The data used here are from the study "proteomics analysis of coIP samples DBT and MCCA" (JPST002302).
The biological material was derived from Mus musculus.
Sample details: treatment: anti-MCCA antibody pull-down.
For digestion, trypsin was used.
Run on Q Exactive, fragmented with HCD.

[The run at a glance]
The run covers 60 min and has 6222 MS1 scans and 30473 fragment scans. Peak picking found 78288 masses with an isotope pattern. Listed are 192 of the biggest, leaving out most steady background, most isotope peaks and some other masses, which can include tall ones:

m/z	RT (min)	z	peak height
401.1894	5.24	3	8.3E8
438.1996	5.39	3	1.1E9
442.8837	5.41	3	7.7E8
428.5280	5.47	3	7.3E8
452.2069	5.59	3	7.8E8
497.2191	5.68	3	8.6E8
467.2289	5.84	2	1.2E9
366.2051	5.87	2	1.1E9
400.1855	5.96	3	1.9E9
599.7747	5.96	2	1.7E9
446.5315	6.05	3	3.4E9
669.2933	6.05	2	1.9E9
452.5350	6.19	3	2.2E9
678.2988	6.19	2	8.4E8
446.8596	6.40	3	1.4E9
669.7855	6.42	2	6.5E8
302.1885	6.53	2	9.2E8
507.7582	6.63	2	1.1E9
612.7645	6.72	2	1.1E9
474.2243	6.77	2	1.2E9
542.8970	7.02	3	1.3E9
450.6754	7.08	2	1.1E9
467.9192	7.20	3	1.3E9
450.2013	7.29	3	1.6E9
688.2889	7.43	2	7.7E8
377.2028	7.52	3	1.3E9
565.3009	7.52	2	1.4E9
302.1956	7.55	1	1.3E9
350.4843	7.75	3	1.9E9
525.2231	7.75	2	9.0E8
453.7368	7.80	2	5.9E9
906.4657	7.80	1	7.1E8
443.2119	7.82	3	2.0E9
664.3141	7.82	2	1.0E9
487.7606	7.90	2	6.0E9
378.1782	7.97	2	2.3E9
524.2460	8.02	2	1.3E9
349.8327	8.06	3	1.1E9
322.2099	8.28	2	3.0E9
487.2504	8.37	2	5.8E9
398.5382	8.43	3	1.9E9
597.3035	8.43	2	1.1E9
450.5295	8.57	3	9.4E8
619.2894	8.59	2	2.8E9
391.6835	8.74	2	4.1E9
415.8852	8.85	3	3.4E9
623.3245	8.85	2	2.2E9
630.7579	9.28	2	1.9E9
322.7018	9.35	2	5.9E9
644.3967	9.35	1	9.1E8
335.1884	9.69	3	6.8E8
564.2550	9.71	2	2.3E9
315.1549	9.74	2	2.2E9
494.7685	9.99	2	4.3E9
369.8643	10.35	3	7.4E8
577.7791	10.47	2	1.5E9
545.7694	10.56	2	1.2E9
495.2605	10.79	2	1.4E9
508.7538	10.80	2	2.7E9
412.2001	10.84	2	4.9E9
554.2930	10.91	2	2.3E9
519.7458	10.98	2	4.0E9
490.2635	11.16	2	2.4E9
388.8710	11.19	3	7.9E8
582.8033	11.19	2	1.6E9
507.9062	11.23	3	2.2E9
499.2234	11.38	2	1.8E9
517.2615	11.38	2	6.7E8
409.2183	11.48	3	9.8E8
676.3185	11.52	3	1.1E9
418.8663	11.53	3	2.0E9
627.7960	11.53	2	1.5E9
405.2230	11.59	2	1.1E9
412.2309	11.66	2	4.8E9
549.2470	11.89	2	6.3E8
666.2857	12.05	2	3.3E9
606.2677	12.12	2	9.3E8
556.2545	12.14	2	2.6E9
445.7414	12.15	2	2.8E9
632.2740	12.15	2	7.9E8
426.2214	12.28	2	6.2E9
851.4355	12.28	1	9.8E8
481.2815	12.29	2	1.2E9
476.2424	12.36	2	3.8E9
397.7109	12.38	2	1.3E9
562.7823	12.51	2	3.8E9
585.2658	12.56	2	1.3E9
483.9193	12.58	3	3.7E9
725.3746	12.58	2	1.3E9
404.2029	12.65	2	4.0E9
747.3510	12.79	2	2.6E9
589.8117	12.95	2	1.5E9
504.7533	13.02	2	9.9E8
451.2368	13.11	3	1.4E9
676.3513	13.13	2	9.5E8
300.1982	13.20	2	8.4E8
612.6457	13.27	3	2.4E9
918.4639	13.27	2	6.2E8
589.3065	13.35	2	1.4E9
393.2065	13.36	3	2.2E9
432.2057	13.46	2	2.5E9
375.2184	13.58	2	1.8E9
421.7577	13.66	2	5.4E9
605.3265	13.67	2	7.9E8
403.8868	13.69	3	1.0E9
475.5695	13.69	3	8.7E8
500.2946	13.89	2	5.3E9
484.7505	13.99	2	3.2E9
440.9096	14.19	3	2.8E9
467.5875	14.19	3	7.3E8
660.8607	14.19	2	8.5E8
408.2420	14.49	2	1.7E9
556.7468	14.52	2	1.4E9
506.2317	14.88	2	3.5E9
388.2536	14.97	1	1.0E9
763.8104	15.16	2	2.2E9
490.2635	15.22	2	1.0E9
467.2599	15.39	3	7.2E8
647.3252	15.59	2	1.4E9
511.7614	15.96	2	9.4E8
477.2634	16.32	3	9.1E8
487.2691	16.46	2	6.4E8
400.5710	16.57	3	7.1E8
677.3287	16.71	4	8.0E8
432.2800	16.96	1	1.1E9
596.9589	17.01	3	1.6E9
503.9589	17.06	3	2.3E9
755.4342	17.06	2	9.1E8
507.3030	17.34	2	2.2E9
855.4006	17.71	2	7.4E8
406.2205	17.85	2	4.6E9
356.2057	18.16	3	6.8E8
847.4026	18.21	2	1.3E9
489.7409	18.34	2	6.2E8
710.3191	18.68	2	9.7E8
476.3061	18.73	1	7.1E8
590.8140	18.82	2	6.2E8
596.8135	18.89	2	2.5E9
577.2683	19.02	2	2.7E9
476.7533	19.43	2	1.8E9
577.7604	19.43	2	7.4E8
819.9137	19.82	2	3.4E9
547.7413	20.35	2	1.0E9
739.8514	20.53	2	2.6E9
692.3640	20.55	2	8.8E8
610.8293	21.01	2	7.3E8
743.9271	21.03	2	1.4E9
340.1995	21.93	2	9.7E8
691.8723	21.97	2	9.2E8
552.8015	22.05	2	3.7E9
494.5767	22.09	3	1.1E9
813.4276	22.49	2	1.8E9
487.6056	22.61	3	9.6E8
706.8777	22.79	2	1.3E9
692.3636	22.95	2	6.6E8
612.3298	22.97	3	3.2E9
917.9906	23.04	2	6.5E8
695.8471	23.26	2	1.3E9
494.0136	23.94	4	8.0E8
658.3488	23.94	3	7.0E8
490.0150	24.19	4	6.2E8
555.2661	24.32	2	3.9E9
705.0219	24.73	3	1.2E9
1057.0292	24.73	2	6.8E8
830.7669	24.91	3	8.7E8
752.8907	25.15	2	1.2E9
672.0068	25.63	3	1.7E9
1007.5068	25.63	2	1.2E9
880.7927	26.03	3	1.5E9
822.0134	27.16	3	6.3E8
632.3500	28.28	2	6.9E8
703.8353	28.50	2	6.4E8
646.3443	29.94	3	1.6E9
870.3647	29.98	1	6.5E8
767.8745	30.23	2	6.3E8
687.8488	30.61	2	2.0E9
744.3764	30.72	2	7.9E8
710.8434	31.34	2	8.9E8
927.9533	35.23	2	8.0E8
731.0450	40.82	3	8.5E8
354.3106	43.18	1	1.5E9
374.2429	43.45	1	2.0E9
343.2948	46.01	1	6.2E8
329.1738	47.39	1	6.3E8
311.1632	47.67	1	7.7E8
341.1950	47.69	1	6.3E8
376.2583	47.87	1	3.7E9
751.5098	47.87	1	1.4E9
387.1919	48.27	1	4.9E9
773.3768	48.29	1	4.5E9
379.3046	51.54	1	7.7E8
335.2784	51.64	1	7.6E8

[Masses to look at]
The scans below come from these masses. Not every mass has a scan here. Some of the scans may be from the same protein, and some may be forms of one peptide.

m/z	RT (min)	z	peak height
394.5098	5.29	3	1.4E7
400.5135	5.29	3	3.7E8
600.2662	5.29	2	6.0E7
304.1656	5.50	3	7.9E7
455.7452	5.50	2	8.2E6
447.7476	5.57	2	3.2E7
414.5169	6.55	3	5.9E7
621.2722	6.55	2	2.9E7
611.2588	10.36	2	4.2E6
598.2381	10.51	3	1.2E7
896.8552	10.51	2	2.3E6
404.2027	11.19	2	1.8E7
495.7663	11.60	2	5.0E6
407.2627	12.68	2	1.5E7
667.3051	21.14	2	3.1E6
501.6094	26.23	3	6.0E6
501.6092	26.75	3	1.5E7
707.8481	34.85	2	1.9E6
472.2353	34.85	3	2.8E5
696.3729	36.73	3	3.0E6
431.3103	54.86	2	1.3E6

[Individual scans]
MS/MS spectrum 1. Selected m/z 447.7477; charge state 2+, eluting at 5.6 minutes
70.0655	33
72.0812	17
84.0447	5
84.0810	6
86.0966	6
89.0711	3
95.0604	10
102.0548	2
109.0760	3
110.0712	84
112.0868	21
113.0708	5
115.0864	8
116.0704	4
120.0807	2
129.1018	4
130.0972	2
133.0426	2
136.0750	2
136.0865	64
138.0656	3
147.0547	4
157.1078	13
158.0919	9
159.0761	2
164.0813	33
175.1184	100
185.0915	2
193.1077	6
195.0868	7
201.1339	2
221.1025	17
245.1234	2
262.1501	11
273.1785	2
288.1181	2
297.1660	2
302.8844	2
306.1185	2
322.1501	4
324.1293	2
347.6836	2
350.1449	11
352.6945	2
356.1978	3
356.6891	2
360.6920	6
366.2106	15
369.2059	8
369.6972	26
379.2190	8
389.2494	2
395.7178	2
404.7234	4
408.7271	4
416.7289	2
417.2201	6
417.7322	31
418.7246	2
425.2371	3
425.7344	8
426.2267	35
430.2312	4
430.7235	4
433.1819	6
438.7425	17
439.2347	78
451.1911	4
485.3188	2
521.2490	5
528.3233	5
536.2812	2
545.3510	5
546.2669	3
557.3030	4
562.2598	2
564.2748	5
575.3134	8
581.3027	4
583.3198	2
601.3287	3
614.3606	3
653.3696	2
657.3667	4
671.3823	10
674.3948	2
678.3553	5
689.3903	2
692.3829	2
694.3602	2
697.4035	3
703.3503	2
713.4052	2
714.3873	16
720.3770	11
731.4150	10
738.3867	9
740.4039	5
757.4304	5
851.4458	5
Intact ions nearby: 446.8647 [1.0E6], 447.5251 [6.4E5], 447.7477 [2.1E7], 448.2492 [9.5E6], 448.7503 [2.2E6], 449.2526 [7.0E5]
Rank 1: (+26.02)-HGETLRR - likely, 80% or none of these - unlikely, 20%
Explained peaks:
175.1184 → y1
545.3510 → y4
273.1785 → y4++
674.3948 → y5
731.4150 → y6
366.2106 → y6++
164.0813 → b1
221.1025 → b2
350.1449 → b3
451.1911 → b4
564.2748 → b5
720.3770 → b6
360.6920 → b6++
157.1078 → y1-H2O
158.0919 → y1-NH3
528.3233 → y4-NH3
657.3667 → y5-NH3
713.4052 → y6-H2O
714.3873 → y6-NH3
433.1819 → b4-H2O
546.2669 → b5-H2O
703.3503 → b6-NH3
136.0865 → a1
193.1077 → a2
322.1501 → a3
536.2812 → a5
692.3829 → a6
438.7425 → precursor-H2O++
439.2347 → precursor-NH3++
288.1181 → GET internal
84.0447 → immonium E-H2O
86.0966 → immonium L/I
102.0548 → immonium E
110.0712 → immonium H
112.0868 → immonium R-NH3

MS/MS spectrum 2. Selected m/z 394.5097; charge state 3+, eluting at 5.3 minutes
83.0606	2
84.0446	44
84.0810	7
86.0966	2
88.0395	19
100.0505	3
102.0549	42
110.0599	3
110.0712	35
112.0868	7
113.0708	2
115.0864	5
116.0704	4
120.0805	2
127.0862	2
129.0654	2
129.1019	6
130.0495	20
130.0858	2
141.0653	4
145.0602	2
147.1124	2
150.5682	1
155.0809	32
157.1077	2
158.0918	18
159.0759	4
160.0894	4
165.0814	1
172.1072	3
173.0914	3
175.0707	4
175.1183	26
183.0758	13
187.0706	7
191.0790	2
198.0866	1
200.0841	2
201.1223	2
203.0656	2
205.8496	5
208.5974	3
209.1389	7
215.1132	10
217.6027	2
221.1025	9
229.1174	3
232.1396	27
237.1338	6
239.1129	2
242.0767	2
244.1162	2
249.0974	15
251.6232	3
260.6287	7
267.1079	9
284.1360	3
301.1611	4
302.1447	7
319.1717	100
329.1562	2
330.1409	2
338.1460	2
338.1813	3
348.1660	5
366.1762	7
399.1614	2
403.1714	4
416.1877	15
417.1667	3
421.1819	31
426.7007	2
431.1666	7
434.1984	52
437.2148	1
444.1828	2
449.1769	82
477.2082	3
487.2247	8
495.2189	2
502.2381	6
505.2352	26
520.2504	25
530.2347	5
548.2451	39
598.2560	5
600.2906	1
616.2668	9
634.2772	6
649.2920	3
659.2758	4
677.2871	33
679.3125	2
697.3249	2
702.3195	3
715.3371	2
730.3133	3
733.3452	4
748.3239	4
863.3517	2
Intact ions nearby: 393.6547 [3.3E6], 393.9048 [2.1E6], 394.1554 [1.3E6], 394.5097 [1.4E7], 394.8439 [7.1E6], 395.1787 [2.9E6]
Rank 1: EAE(-18.01)HVEADSGR - possible, 50% or E(-18.01)AEHVEADSGR - unlikely, 25% or none of these - unlikely, 25%
The fragments leave the site open.
Explained peaks (top candidate):
175.1183 → y1
232.1396 → y2
319.1717 → y3
160.0894 → y3++
434.1984 → y4
217.6027 → y4++
505.2352 → y5
634.2772 → y6
733.3452 → y7
449.1769 → b4
548.2451 → b5
677.2871 → b6
748.3239 → b7
863.3517 → b8
157.1077 → y1-H2O
158.0918 → y1-NH3
215.1132 → y2-NH3
301.1611 → y3-H2O
302.1447 → y3-NH3
416.1877 → y4-H2O
208.5974 → y4-H2O++
487.2247 → y5-H2O
244.1162 → y5-H2O++
616.2668 → y6-H2O
715.3371 → y7-H2O
426.7007 → y8-H2O++
183.0758 → b2-H2O
431.1666 → b4-H2O
530.2347 → b5-H2O
659.2758 → b6-H2O
330.1409 → b6-H2O++
730.3133 → b7-H2O
102.0549 → a1
173.0914 → a2
421.1819 → a4
520.2504 → a5
649.2920 → a6
145.0602 → SG internal
159.0759 → AD-CO internal
175.0707 → DS-CO internal
187.0706 → AD internal
201.1223 → VE-CO internal
203.0656 → DS internal
209.1389 → HV-CO internal
221.1025 → E(-18.01)H-CO internal
229.1174 → VE internal
237.1338 → HV internal
249.0974 → E(-18.01)H internal
348.1660 → E(-18.01)HV internal
366.1762 → HVE internal
437.2148 → HVEA internal
477.2082 → E(-18.01)HVE internal
84.0446 → immonium E-H2O
88.0395 → immonium D
110.0712 → immonium H
112.0868 → immonium R-NH3

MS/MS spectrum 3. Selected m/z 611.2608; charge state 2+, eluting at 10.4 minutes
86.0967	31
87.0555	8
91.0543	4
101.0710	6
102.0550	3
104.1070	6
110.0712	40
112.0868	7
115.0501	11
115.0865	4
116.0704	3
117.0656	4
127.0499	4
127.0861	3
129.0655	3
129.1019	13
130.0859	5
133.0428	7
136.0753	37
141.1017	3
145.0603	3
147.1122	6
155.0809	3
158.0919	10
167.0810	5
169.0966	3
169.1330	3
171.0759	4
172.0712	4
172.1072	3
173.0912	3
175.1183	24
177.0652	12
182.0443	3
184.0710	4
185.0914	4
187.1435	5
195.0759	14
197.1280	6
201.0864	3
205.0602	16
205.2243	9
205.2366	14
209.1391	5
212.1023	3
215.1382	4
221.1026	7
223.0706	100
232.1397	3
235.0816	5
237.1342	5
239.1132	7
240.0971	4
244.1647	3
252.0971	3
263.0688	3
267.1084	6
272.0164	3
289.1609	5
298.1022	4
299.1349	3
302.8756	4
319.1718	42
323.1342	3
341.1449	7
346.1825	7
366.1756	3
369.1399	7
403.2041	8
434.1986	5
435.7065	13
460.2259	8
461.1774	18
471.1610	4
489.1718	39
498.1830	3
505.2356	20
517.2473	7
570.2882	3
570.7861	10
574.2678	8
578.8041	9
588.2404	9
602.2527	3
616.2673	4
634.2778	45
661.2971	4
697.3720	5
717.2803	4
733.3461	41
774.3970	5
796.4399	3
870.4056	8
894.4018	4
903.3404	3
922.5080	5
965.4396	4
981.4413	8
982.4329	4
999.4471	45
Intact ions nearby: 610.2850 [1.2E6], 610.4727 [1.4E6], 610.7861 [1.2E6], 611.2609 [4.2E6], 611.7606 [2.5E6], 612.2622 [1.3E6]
Rank 1: EAEHVEADSGR and a sodium ion in place of a proton (+21.982 Da), position not fixed by the fragments - probable, 90%
Explained peaks:
175.1183 → y1
232.1397 → y2
319.1718 → y3
434.1986 → y4
505.2356 → y5
634.2778 → y6
733.3461 → y7
870.4056 → y8
435.7065 → y8++
999.4471 → y9
223.0706 → b2
489.1718 → b4
588.2404 → b5
717.2803 → b6
903.3404 → b8
158.0919 → y1-NH3
616.2673 → y6-H2O
981.4413 → y9-H2O
205.0602 → b2-H2O
471.1610 → b4-H2O
195.0759 → a2
461.1774 → a4
602.2527 → precursor-H2O++
117.0656 → SG-CO internal
127.0499 → SG-H2O internal
145.0603 → SG internal
173.0912 → AE-CO internal
201.0864 → AE internal
209.1391 → HV-CO internal
237.1342 → HV internal
239.1132 → EH-CO internal
267.1084 → EH internal
366.1756 → EHV internal
102.0550 → immonium E
110.0712 → immonium H
112.0868 → immonium R-NH3

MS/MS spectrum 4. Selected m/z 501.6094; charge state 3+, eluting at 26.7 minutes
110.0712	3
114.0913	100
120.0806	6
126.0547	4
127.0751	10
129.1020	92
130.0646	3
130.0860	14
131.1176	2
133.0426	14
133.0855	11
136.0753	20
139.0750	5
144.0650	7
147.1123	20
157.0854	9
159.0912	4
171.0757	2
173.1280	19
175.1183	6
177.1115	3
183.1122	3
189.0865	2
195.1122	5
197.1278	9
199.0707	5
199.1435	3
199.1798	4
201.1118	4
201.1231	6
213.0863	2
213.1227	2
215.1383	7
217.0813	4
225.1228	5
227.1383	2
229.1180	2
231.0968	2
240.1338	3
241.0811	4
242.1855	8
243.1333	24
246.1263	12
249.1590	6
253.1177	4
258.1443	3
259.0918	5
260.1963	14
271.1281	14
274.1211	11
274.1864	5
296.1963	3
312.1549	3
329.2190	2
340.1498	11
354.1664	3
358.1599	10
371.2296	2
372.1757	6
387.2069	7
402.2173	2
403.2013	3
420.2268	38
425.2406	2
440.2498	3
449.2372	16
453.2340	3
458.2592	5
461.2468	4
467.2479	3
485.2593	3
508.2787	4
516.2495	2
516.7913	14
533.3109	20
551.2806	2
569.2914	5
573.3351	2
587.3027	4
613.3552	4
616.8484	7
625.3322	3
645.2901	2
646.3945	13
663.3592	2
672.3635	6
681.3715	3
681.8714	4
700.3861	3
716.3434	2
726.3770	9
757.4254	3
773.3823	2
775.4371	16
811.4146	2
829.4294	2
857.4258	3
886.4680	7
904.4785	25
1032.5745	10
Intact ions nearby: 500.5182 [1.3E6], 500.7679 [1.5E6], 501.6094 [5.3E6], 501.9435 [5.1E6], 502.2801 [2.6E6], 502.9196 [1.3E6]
Rank 1: (+42.01)-VESLKEELIC(+57.02)LK - possible, 45% or (+42.01)-VESLKEELLC(+57.02)LK - possible, 45%
I/L variants: identical fragment masses.
Explained peaks (top candidate):
147.1123 → y1
260.1963 → y2
420.2268 → y3
533.3109 → y4
646.3945 → y5
775.4371 → y6
904.4785 → y7
1032.5745 → y8
516.7913 → y8++
573.3351 → y9++
616.8484 → y10++
681.3715 → y11++
271.1281 → b2
358.1599 → b3
857.4258 → b7
129.1020 → y1-H2O
130.0860 → y1-NH3
242.1855 → y2-H2O
402.2173 → y3-H2O
403.2013 → y3-NH3
757.4254 → y6-H2O
886.4680 → y7-H2O
508.2787 → y8-NH3++
672.3635 → y11-H2O++
253.1177 → b2-H2O
340.1498 → b3-H2O
453.2340 → b4-H2O
114.0913 → a1
243.1333 → a2
829.4294 → a7
173.1280 → SL-CO internal
183.1122 → SL-H2O internal
189.0865 → ES-CO internal
199.0707 → ES-H2O internal
201.1231 → SL internal
217.0813 → ES internal
231.0968 → EE-CO internal
240.1338 → KE-H2O internal
241.0811 → EE-H2O internal
246.1263 → IC(+57.02)-CO internal
258.1443 → KE internal
259.0918 → EE internal
274.1211 → IC(+57.02) internal
329.2190 → SLK internal
354.1664 → EEL-H2O internal
371.2296 → LKE internal
372.1757 → EEL internal
387.2069 → LIC(+57.02) internal
458.2592 → ESLK internal
485.2593 → EELI internal
516.2495 → ELIC(+57.02) internal
133.0426 → immonium C(cam)
681.8714 → y11++ M+1

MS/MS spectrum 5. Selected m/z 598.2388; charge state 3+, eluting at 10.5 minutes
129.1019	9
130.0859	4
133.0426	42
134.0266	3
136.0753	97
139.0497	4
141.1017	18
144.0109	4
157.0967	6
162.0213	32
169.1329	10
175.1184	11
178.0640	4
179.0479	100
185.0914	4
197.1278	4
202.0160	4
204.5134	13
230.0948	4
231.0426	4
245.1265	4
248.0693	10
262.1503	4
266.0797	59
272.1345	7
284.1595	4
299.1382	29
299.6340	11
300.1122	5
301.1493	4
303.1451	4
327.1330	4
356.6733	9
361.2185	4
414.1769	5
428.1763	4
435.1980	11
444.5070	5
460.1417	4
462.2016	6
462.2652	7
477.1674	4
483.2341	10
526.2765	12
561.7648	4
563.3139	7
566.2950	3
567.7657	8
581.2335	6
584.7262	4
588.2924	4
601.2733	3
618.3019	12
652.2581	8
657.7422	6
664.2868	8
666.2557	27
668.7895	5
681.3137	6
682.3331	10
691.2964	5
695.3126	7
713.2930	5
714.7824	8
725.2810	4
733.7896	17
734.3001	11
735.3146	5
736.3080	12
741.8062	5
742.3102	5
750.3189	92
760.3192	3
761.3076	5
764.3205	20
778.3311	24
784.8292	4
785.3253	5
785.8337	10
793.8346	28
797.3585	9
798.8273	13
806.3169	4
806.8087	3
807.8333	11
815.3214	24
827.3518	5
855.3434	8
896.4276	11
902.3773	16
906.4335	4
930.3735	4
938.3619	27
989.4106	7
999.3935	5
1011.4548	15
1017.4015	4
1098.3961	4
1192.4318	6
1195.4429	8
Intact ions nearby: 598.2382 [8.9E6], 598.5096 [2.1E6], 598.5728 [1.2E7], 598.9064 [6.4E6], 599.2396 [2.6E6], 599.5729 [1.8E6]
Rank 1: YYRDPC(+57.02)C(+57.02)C(+57.02)RPVSC(+57.02) - confident, 99%
Explained peaks:
179.0479 → y1
266.0797 → y2
462.2016 → y4
618.3019 → y5
778.3311 → y6
938.3619 → y7
1098.3961 → y8
1195.4429 → y9
733.7896 → y11++
815.3214 → y12++
327.1330 → b2
483.2341 → b3
299.6340 → b4++
695.3126 → b5
855.3434 → b6
428.1763 → b6++
666.2557 → b9++
714.7824 → b10++
764.3205 → b11++
807.8333 → b12++
248.0693 → y2-H2O
601.2733 → y5-NH3
760.3192 → y6-H2O
761.3076 → y6-NH3
725.2810 → y11-NH3++
806.3169 → y12-H2O++
806.8087 → y12-NH3++
581.2335 → b4-NH3
657.7422 → b9-NH3++
798.8273 → b12-H2O++
299.1382 → a2
827.3518 → a6
169.1329 → PV-CO internal
197.1278 → PV internal
272.1345 → RD internal
284.1595 → PVS internal
435.1980 → YRD internal
477.1674 → C(+57.02)C(+57.02)R internal
133.0426 → immonium C(cam)
136.0753 → immonium Y

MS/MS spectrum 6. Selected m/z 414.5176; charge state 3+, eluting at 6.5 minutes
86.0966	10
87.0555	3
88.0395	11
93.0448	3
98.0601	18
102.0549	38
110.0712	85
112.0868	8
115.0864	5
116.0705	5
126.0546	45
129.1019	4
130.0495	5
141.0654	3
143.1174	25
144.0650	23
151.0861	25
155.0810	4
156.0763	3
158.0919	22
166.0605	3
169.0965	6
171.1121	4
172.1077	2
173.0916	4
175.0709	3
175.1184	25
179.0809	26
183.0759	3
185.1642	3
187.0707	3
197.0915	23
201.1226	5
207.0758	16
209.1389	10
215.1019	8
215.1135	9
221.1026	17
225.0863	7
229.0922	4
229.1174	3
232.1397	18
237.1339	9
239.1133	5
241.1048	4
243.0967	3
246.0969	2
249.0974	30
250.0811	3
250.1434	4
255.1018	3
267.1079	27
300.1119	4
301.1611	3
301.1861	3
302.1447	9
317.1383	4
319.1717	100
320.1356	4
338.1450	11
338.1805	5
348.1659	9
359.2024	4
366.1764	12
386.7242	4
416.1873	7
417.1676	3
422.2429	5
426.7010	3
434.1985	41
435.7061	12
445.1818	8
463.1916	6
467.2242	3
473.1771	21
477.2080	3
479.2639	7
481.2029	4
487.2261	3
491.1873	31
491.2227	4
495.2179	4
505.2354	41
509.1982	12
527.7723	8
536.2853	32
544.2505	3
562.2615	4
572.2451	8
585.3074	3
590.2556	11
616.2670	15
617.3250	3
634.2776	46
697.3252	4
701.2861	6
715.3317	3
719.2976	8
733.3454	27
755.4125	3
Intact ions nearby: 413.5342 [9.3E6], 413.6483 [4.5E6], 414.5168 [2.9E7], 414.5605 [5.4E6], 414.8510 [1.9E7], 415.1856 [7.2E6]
Against scan 3, the neutral mass is about 20.02 Da heavier. Shared peaks include scan 3's y1, y2, y3, y4, y5, y6, y7 and y8++. Shifted by that mass: scan 3's b2 to 243.0967, b4 to 509.1982.
Rank 1: (+42.01)-EAEHVEADSGR - probable, 85% or none of these - unlikely, 15%
Explained peaks:
175.1184 → y1
232.1397 → y2
319.1717 → y3
434.1985 → y4
505.2354 → y5
634.2776 → y6
733.3454 → y7
435.7061 → y8++
243.0967 → b2
509.1982 → b4
255.1018 → b4++
158.0919 → y1-NH3
215.1135 → y2-NH3
301.1611 → y3-H2O
302.1447 → y3-NH3
151.0861 → y3-H2O++
416.1873 → y4-H2O
417.1676 → y4-NH3
487.2261 → y5-H2O
616.2670 → y6-H2O
715.3317 → y7-H2O
426.7010 → y8-H2O++
491.2227 → y9-H2O++
225.0863 → b2-H2O
491.1873 → b4-H2O
246.0969 → b4-H2O++
590.2556 → b5-H2O
719.2976 → b6-H2O
144.0650 → a1
215.1019 → a2
481.2029 → a4
187.0707 → AD internal
201.1226 → VE-CO internal
209.1389 → HV-CO internal
229.1174 → VE internal
237.1339 → HV internal
239.1133 → EH-CO internal
249.0974 → EH-H2O internal
267.1079 → EH internal
320.1356 → AEH-H2O internal
338.1450 → AEH internal
348.1659 → EHV-H2O internal
366.1764 → EHV internal
495.2179 → EHVE internal
88.0395 → immonium D
102.0549 → immonium E
110.0712 → immonium H
112.0868 → immonium R-NH3

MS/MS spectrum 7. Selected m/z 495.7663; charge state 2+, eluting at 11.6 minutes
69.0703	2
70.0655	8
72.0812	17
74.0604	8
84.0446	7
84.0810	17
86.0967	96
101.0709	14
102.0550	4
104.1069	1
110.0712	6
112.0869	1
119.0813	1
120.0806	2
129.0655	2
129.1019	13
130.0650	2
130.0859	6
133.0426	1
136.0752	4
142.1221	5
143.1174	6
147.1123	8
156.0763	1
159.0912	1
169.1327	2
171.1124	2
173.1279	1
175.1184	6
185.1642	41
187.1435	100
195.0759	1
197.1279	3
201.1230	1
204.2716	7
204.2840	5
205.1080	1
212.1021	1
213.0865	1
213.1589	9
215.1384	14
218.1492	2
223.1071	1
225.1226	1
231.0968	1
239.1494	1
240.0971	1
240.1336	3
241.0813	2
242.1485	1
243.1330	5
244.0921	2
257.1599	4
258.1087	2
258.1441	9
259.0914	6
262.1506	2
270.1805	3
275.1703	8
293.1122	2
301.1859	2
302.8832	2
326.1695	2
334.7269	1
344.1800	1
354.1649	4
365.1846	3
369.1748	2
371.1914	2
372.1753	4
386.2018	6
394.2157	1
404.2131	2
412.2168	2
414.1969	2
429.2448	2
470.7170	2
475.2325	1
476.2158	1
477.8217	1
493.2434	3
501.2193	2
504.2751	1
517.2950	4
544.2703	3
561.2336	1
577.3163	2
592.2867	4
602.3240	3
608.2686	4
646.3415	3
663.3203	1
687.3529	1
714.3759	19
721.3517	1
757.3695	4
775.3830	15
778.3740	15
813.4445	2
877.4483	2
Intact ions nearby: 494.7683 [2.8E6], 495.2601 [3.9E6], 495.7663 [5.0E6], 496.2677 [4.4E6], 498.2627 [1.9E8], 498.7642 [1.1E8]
Rank 1: IVGLDQM(+15.99)AK - confident, 99%
From: Myosin-11 (Myh11, O08638)
Explained peaks:
147.1123 → y1
218.1492 → y2
365.1846 → y3
493.2434 → y4
608.2686 → y5
721.3517 → y6
778.3740 → y7
877.4483 → y8
213.1589 → b2
270.1805 → b3
129.1019 → y1-H2O
130.0859 → y1-NH3
201.1230 → y2-NH3
301.1859 → y3-CH4SO
429.2448 → y4-CH4SO
475.2325 → y4-H2O
476.2158 → y4-NH3
544.2703 → y5-CH4SO
714.3759 → y7-CH4SO
813.4445 → y8-CH4SO
185.1642 → a2
414.1969 → GLDQ internal
72.0812 → immonium V
84.0446 → immonium Q-NH3
84.0810 → immonium K-NH3
86.0967 → immonium L/I
101.0709 → immonium Q

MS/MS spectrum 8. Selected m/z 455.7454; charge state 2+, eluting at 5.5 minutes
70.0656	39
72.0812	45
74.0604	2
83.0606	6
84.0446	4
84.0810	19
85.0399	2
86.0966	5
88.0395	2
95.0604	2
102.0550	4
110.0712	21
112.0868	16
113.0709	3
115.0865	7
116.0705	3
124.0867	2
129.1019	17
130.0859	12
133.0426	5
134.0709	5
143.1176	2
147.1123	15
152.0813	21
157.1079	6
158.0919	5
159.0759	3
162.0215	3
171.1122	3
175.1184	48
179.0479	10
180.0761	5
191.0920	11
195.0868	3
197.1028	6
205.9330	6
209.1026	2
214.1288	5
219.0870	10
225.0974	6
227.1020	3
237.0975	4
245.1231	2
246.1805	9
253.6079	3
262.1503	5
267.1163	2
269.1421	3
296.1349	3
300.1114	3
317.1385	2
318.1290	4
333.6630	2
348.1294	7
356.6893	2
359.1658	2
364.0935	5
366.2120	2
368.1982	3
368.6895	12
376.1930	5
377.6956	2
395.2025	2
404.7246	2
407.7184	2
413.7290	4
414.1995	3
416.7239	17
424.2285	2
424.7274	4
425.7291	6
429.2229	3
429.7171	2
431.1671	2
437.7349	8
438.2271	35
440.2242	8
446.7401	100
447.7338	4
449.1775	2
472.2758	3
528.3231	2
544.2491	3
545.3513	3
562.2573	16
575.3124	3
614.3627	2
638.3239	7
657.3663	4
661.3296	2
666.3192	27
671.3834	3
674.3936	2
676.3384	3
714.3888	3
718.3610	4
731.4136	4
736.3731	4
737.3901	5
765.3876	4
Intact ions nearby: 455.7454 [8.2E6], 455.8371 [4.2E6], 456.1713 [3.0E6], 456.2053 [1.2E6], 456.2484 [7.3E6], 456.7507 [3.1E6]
Rank 1: (+42.01)-HGETLRR - probable, 90%
Explained peaks:
175.1184 → y1
545.3513 → y4
674.3936 → y5
731.4136 → y6
366.2120 → y6++
180.0761 → b1
237.0975 → b2
736.3731 → b6
368.6895 → b6++
157.1079 → y1-H2O
158.0919 → y1-NH3
528.3231 → y4-NH3
657.3663 → y5-NH3
714.3888 → y6-NH3
219.0870 → b2-H2O
348.1294 → b3-H2O
449.1775 → b4-H2O
562.2573 → b5-H2O
718.3610 → b6-H2O
152.0813 → a1
209.1026 → a2
446.7401 → precursor-H2O++
74.0604 → immonium T
84.0446 → immonium E-H2O
86.0966 → immonium L/I
102.0550 → immonium E
110.0712 → immonium H
112.0868 → immonium R-NH3

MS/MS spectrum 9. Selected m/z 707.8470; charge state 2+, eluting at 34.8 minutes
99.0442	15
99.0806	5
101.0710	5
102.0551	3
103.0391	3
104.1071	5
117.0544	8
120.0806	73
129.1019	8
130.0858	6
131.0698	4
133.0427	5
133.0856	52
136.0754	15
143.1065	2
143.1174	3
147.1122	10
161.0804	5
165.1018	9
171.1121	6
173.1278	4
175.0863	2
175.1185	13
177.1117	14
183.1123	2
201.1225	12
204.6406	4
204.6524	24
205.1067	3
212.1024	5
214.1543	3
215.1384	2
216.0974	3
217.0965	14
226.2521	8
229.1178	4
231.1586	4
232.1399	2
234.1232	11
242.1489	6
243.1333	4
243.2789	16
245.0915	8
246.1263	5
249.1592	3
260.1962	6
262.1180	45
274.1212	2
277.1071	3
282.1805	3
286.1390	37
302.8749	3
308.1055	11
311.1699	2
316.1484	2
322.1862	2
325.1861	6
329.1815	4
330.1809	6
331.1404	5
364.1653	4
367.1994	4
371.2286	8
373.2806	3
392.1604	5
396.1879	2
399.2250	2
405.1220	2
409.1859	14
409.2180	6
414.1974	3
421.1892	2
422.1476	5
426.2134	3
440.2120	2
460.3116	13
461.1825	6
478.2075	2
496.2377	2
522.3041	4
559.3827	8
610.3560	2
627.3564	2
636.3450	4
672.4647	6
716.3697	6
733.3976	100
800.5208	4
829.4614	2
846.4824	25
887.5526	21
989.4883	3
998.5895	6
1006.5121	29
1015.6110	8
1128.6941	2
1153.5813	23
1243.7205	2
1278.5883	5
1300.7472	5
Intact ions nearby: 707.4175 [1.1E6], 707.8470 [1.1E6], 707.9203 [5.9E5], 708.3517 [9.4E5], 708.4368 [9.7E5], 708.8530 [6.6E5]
Rank 1: FNFC(+57.02)LPNLSFR - confident, 99%
Explained peaks:
175.1185 → y1
322.1862 → y2
409.2180 → y3
522.3041 → y4
636.3450 → y5
733.3976 → y6
367.1994 → y6++
846.4824 → y7
1006.5121 → y8
1153.5813 → y9
262.1180 → b2
409.1859 → b3
716.3697 → y6-NH3
829.4614 → y7-NH3
989.4883 → y8-NH3
245.0915 → b2-NH3
392.1604 → b3-NH3
234.1232 → a2
173.1278 → LS-CO internal
183.1123 → LS-H2O internal
201.1225 → LS internal
212.1024 → PN internal
246.1263 → C(+57.02)L-CO internal
274.1212 → C(+57.02)L internal
308.1055 → FC(+57.02) internal
325.1861 → LPN internal
421.1892 → FC(+57.02)L internal
422.1476 → NFC(+57.02) internal
120.0806 → immonium F
133.0427 → immonium C(cam)

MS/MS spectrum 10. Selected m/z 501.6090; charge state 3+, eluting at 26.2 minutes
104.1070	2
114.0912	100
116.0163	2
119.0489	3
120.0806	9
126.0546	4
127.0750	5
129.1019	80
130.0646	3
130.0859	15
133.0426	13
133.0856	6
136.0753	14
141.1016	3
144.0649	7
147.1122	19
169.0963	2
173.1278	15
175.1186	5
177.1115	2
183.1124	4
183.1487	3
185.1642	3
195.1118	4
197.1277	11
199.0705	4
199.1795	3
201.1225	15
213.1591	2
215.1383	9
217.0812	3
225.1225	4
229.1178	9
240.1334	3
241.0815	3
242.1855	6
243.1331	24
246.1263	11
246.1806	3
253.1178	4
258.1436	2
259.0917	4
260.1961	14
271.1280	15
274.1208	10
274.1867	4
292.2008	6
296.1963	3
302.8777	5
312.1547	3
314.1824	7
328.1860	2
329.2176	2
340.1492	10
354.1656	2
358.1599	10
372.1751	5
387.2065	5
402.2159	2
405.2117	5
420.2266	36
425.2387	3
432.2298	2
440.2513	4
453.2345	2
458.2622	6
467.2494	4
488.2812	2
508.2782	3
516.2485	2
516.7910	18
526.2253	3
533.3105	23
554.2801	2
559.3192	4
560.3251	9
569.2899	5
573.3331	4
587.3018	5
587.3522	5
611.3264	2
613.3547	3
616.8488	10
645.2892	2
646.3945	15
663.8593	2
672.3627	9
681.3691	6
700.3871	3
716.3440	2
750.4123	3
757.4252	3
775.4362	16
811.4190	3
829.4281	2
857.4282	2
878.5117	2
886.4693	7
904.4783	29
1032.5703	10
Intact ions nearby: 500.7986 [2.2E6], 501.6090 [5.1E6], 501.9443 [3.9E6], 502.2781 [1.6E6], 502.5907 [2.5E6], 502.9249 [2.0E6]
Rank 1: (+42.01)-VESLKEELIC(+57.02)LK - possible, 45% or (+42.01)-VESLKEELLC(+57.02)LK - possible, 45%
I/L variants: identical fragment masses.
Explained peaks (top candidate):
147.1122 → y1
260.1961 → y2
420.2266 → y3
533.3105 → y4
646.3945 → y5
775.4362 → y6
904.4783 → y7
1032.5703 → y8
516.7910 → y8++
573.3331 → y9++
616.8488 → y10++
681.3691 → y11++
271.1280 → b2
358.1599 → b3
857.4282 → b7
129.1019 → y1-H2O
130.0859 → y1-NH3
242.1855 → y2-H2O
402.2159 → y3-H2O
757.4252 → y6-H2O
886.4693 → y7-H2O
508.2782 → y8-NH3++
672.3627 → y11-H2O++
253.1178 → b2-H2O
340.1492 → b3-H2O
453.2345 → b4-H2O
114.0912 → a1
243.1331 → a2
829.4281 → a7
173.1278 → SL-CO internal
183.1124 → SL-H2O internal
199.0705 → ES-H2O internal
201.1225 → SL internal
217.0812 → ES internal
240.1334 → KE-H2O internal
241.0815 → EE-H2O internal
246.1263 → IC(+57.02)-CO internal
258.1436 → KE internal
259.0917 → EE internal
274.1208 → IC(+57.02) internal
329.2176 → SLK internal
354.1656 → EEL-H2O internal
372.1751 → EEL internal
387.2065 → LIC(+57.02) internal
458.2622 → ESLK internal
516.2485 → ELIC(+57.02) internal
133.0426 → immonium C(cam)

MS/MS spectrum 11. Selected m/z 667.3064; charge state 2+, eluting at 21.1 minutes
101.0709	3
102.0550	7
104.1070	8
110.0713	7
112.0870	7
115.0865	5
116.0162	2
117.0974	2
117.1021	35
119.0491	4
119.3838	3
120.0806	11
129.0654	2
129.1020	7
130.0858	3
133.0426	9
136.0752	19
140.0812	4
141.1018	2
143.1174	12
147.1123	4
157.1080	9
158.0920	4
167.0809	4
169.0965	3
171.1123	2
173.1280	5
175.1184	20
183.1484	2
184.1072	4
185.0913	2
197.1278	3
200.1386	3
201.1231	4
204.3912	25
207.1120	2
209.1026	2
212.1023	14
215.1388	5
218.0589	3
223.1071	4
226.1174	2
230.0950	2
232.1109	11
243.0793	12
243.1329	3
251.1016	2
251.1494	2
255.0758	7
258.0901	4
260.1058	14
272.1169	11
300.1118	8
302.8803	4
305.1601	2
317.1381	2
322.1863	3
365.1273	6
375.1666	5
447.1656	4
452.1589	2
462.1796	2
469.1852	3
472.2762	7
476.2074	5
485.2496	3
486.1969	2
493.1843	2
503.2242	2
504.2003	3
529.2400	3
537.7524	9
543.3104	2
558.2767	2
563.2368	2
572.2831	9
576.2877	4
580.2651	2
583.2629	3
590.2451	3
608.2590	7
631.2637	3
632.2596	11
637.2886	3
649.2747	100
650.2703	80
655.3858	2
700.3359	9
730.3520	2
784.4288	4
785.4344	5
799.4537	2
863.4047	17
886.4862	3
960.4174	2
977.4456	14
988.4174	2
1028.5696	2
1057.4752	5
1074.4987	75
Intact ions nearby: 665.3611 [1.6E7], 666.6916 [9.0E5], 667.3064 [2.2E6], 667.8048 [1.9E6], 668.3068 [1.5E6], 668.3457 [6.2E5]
Rank 1: VC(+57.02)PNYQSYFR - confident, 99%
Explained peaks:
175.1184 → y1
322.1863 → y2
485.2496 → y3
572.2831 → y4
700.3359 → y5
863.4047 → y6
977.4456 → y7
1074.4987 → y8
537.7524 → y8++
260.1058 → b2
157.1080 → y1-H2O
158.0920 → y1-NH3
305.1601 → y2-NH3
960.4174 → y7-NH3
1057.4752 → y8-NH3
529.2400 → y8-NH3++
232.1109 → a2
375.1666 → PNY internal
503.2242 → PNYQ internal
101.0709 → immonium Q
112.0870 → immonium R-NH3
120.0806 → immonium F
133.0426 → immonium C(cam)
136.0752 → immonium Y

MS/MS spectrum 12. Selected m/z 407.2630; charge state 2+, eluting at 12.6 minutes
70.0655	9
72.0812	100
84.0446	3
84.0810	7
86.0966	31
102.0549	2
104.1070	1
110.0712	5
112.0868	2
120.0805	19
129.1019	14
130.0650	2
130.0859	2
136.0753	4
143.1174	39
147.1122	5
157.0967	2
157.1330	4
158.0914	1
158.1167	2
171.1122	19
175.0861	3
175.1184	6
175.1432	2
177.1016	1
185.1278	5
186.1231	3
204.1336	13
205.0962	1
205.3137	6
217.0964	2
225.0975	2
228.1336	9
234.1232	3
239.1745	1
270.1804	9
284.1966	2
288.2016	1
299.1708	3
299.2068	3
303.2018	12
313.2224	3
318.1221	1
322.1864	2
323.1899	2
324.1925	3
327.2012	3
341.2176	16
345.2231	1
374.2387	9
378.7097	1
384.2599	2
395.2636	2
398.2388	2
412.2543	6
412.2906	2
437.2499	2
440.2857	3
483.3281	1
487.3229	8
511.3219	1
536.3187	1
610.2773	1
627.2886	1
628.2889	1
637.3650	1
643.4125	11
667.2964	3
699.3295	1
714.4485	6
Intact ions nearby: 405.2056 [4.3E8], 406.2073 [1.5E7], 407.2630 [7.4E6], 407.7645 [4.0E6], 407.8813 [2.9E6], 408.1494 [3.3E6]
Rank 1: GILGVNLK - possible, 60% or none of these - possible, 40%
Explained peaks:
147.1122 → y1
374.2387 → y3
643.4125 → y6
171.1122 → b2
284.1966 → b3
341.2176 → b4
440.2857 → b5
129.1019 → y1-H2O
130.0859 → y1-NH3
536.3187 → b6-H2O
143.1174 → a2
313.2224 → a4
412.2906 → a5
157.0967 → GV internal
228.1336 → NL internal
270.1804 → LGV internal
327.2012 → VNL internal
72.0812 → immonium V
84.0810 → immonium K-NH3
86.0966 → immonium L/I

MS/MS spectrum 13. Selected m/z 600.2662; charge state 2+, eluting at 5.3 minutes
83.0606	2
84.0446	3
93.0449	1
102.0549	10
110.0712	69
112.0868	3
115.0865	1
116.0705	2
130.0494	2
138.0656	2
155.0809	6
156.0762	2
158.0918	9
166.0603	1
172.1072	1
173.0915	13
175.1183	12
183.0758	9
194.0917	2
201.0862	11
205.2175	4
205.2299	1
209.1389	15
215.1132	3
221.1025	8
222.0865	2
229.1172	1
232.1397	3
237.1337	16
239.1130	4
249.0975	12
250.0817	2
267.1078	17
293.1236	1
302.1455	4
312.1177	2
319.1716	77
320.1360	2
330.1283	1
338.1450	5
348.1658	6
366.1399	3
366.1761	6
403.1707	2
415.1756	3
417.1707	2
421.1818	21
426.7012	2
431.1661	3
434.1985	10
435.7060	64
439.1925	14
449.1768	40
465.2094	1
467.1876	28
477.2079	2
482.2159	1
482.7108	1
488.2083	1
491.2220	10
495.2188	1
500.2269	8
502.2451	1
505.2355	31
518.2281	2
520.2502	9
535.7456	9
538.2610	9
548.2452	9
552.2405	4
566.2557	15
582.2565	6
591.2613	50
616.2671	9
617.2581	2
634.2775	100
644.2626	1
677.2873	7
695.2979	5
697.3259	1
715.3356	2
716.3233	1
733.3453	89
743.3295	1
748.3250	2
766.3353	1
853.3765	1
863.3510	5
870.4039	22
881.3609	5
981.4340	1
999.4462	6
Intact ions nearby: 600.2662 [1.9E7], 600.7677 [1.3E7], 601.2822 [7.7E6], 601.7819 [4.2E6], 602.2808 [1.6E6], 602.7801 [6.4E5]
Against scan 3, this peptide measures about 21.99 Da lighter. Shared peaks include that scan's y3, y4, y5, y6, y7, y8, y8++ and y9. Shifted by that mass: scan 3's b2 to 201.0862, b4 to 467.1876, b5 to 566.2557, b6 to 695.2979, b8 to 881.3609.
Rank 1: EAEHVEADSGR - confident, 99%
Explained peaks:
175.1183 → y1
232.1397 → y2
319.1716 → y3
434.1985 → y4
505.2355 → y5
634.2775 → y6
733.3453 → y7
870.4039 → y8
435.7060 → y8++
999.4462 → y9
500.2269 → y9++
535.7456 → y10++
201.0862 → b2
330.1283 → b3
467.1876 → b4
566.2557 → b5
695.2979 → b6
766.3353 → b7
881.3609 → b8
158.0918 → y1-NH3
215.1132 → y2-NH3
302.1455 → y3-NH3
417.1707 → y4-NH3
488.2083 → y5-NH3
616.2671 → y6-H2O
715.3356 → y7-H2O
716.3233 → y7-NH3
853.3765 → y8-NH3
426.7012 → y8-H2O++
981.4340 → y9-H2O
491.2220 → y9-H2O++
183.0758 → b2-H2O
312.1177 → b3-H2O
449.1768 → b4-H2O
548.2452 → b5-H2O
677.2873 → b6-H2O
748.3250 → b7-H2O
863.3510 → b8-H2O
102.0549 → a1
173.0915 → a2
439.1925 → a4
538.2610 → a5
591.2613 → precursor-H2O++
209.1389 → HV-CO internal
229.1172 → VE internal
237.1337 → HV internal
239.1130 → EH-CO internal
249.0975 → EH-H2O internal
267.1078 → EH internal
320.1360 → AEH-H2O internal
338.1450 → AEH internal
348.1658 → EHV-H2O internal
366.1761 → EHV internal
495.2188 → EHVE internal
84.0446 → immonium E-H2O
110.0712 → immonium H
112.0868 → immonium R-NH3

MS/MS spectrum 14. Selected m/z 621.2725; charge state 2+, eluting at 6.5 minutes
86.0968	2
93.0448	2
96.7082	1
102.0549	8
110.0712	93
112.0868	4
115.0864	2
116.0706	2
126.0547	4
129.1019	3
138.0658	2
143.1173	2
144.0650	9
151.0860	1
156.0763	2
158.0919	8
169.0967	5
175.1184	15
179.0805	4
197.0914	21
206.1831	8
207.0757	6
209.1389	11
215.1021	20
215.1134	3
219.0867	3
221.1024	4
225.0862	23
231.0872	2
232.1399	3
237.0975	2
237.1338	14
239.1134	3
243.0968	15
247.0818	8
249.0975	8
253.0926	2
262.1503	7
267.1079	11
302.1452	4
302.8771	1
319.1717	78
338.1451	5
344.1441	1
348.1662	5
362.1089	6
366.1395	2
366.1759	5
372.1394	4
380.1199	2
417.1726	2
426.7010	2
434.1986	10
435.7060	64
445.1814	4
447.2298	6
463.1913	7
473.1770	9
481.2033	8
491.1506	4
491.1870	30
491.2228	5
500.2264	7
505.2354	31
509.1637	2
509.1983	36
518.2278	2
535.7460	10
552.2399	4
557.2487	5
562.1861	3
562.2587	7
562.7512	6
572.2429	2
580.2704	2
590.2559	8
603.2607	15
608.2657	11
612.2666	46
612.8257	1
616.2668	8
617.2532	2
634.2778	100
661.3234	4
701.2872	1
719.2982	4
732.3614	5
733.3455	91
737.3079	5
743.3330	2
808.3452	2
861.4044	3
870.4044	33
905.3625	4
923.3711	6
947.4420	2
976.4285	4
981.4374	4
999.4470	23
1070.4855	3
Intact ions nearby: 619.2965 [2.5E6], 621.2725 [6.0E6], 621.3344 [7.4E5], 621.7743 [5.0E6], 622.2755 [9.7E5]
Same neutral mass as scan 6, at another charge and at about the same time. Shared peaks include scan 6's y1, y2, y3, y4, y5, y6, y7 and y8++.
Rank 1: (+42.01)-EAEHVEADSGR - probable, 85% or none of these - unlikely, 15%
Explained peaks:
175.1184 → y1
232.1399 → y2
319.1717 → y3
434.1986 → y4
505.2354 → y5
634.2778 → y6
733.3455 → y7
870.4044 → y8
435.7060 → y8++
999.4470 → y9
500.2264 → y9++
1070.4855 → y10
535.7460 → y10++
243.0968 → b2
372.1394 → b3
509.1983 → b4
608.2657 → b5
737.3079 → b6
808.3452 → b7
923.3711 → b8
158.0919 → y1-NH3
215.1134 → y2-NH3
302.1452 → y3-NH3
417.1726 → y4-NH3
616.2668 → y6-H2O
617.2532 → y6-NH3
426.7010 → y8-H2O++
981.4374 → y9-H2O
491.2228 → y9-H2O++
225.0862 → b2-H2O
491.1870 → b4-H2O
590.2559 → b5-H2O
719.2982 → b6-H2O
905.3625 → b8-H2O
144.0650 → a1
215.1021 → a2
344.1441 → a3
481.2033 → a4
580.2704 → a5
612.2666 → precursor-H2O++
209.1389 → HV-CO internal
237.1338 → HV internal
239.1134 → EH-CO internal
249.0975 → EH-H2O internal
267.1079 → EH internal
338.1451 → AEH internal
348.1662 → EHV-H2O internal
366.1759 → EHV internal
102.0549 → immonium E
110.0712 → immonium H
112.0868 → immonium R-NH3

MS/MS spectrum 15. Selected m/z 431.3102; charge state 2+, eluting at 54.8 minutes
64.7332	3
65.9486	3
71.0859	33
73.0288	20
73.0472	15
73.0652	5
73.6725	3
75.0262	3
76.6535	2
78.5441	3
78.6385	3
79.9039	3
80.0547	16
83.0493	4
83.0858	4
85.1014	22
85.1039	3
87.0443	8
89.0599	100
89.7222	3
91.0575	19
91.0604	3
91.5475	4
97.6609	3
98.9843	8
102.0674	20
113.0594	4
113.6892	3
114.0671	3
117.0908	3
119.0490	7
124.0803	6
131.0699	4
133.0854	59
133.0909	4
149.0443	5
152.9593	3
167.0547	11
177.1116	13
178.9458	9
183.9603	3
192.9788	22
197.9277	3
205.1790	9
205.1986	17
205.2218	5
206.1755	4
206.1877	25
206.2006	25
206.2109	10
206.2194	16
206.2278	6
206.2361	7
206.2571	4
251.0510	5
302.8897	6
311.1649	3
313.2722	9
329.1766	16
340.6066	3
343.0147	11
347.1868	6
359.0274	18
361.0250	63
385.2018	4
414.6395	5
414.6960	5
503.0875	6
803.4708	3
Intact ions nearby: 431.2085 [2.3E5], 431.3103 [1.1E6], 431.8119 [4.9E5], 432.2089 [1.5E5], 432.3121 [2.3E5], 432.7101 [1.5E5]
Rank 1: not identified

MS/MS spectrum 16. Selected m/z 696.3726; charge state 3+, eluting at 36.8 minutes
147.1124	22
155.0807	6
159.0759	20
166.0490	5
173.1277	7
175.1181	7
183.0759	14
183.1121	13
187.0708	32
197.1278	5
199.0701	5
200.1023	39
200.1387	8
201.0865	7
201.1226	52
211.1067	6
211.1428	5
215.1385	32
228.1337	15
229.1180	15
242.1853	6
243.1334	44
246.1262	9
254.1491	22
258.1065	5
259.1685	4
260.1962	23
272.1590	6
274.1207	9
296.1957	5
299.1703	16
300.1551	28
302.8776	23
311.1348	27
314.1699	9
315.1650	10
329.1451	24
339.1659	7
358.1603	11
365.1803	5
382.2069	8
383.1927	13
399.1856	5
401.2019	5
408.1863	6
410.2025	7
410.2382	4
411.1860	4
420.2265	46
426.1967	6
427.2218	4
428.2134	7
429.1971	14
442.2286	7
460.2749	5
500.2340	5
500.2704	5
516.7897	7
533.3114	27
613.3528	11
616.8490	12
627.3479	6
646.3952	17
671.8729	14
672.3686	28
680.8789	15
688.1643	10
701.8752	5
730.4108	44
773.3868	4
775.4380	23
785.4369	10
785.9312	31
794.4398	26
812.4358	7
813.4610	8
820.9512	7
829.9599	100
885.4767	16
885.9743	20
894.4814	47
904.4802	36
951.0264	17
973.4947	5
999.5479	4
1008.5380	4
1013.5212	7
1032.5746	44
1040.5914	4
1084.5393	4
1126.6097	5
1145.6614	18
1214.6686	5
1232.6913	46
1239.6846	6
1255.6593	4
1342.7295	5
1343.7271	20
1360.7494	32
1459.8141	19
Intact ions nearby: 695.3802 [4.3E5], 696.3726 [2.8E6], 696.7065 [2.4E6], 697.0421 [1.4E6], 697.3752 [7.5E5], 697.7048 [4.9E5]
Rank 1: ADLEAQVQSLKEELLC(+57.02)LK - confident, 99%
Explained peaks:
147.1124 → y1
260.1962 → y2
420.2265 → y3
533.3114 → y4
646.3952 → y5
775.4380 → y6
904.4802 → y7
1032.5746 → y8
516.7897 → y8++
1145.6614 → y9
1232.6913 → y10
616.8490 → y10++
1360.7494 → y11
680.8789 → y11++
1459.8141 → y12
730.4108 → y12++
794.4398 → y13++
829.9599 → y14++
894.4814 → y15++
951.0264 → y16++
1008.5380 → y17++
187.0708 → b2
300.1551 → b3
429.1971 → b4
500.2340 → b5
242.1853 → y2-H2O
1342.7295 → y11-H2O
1343.7271 → y11-NH3
671.8729 → y11-H2O++
672.3686 → y11-NH3++
785.4369 → y13-H2O++
785.9312 → y13-NH3++
820.9512 → y14-H2O++
885.4767 → y15-H2O++
885.9743 → y15-NH3++
411.1860 → b4-H2O
159.0759 → a2
272.1590 → a3
401.2019 → a4
173.1277 → SL-CO internal
183.0759 → EA-H2O internal
183.1121 → SL-H2O internal
200.1023 → AQ internal
200.1387 → QV-CO internal
201.0865 → EA internal
201.1226 → SL internal
215.1385 → LE-CO internal
228.1337 → QV internal
229.1180 → DL internal
243.1334 → LE internal
246.1262 → LC(+57.02)-CO internal
274.1207 → LC(+57.02) internal
299.1703 → AQV internal
311.1348 → EAQ-H2O internal
314.1699 → LEA internal
315.1650 → VQS internal
329.1451 → EAQ internal
358.1603 → DLE internal
428.2134 → EAQV internal
442.2286 → LEAQ internal
500.2704 → LKEE internal

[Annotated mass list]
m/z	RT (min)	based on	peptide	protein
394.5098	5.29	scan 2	EAE(-18.01)HVEADSGR (only a guess)	-
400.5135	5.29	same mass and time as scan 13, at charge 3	EAEHVEADSGR	-
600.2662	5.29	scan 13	EAEHVEADSGR	-
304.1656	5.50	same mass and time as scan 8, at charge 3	(+42.01)-HGETLRR	-
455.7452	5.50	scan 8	(+42.01)-HGETLRR	-
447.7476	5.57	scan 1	(+26.02)-HGETLRR (uncertain)	-
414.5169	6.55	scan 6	(+42.01)-EAEHVEADSGR	-
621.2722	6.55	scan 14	(+42.01)-EAEHVEADSGR	-
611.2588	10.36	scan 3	EAEHVEADSGR with a sodium ion in place of a proton (+21.982 Da); the site is not settled	-
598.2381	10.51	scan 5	YYRDPC(+57.02)C(+57.02)C(+57.02)RPVSC(+57.02)	-
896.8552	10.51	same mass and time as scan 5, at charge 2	YYRDPC(+57.02)C(+57.02)C(+57.02)RPVSC(+57.02)	-
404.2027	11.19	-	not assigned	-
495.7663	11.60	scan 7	IVGLDQM(+15.99)AK	Myh11
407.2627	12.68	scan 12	GILGVNLK (uncertain)	-
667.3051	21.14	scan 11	VC(+57.02)PNYQSYFR	-
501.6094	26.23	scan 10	(+42.01)-VESLKEELIC(+57.02)LK (I or L uncertain)	-
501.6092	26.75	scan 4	(+42.01)-VESLKEELIC(+57.02)LK (I or L uncertain)	-
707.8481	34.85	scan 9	FNFC(+57.02)LPNLSFR	-
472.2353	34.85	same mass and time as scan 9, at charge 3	FNFC(+57.02)LPNLSFR	-
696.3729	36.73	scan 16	ADLEAQVQSLKEELLC(+57.02)LK	-
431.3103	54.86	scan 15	not assigned	-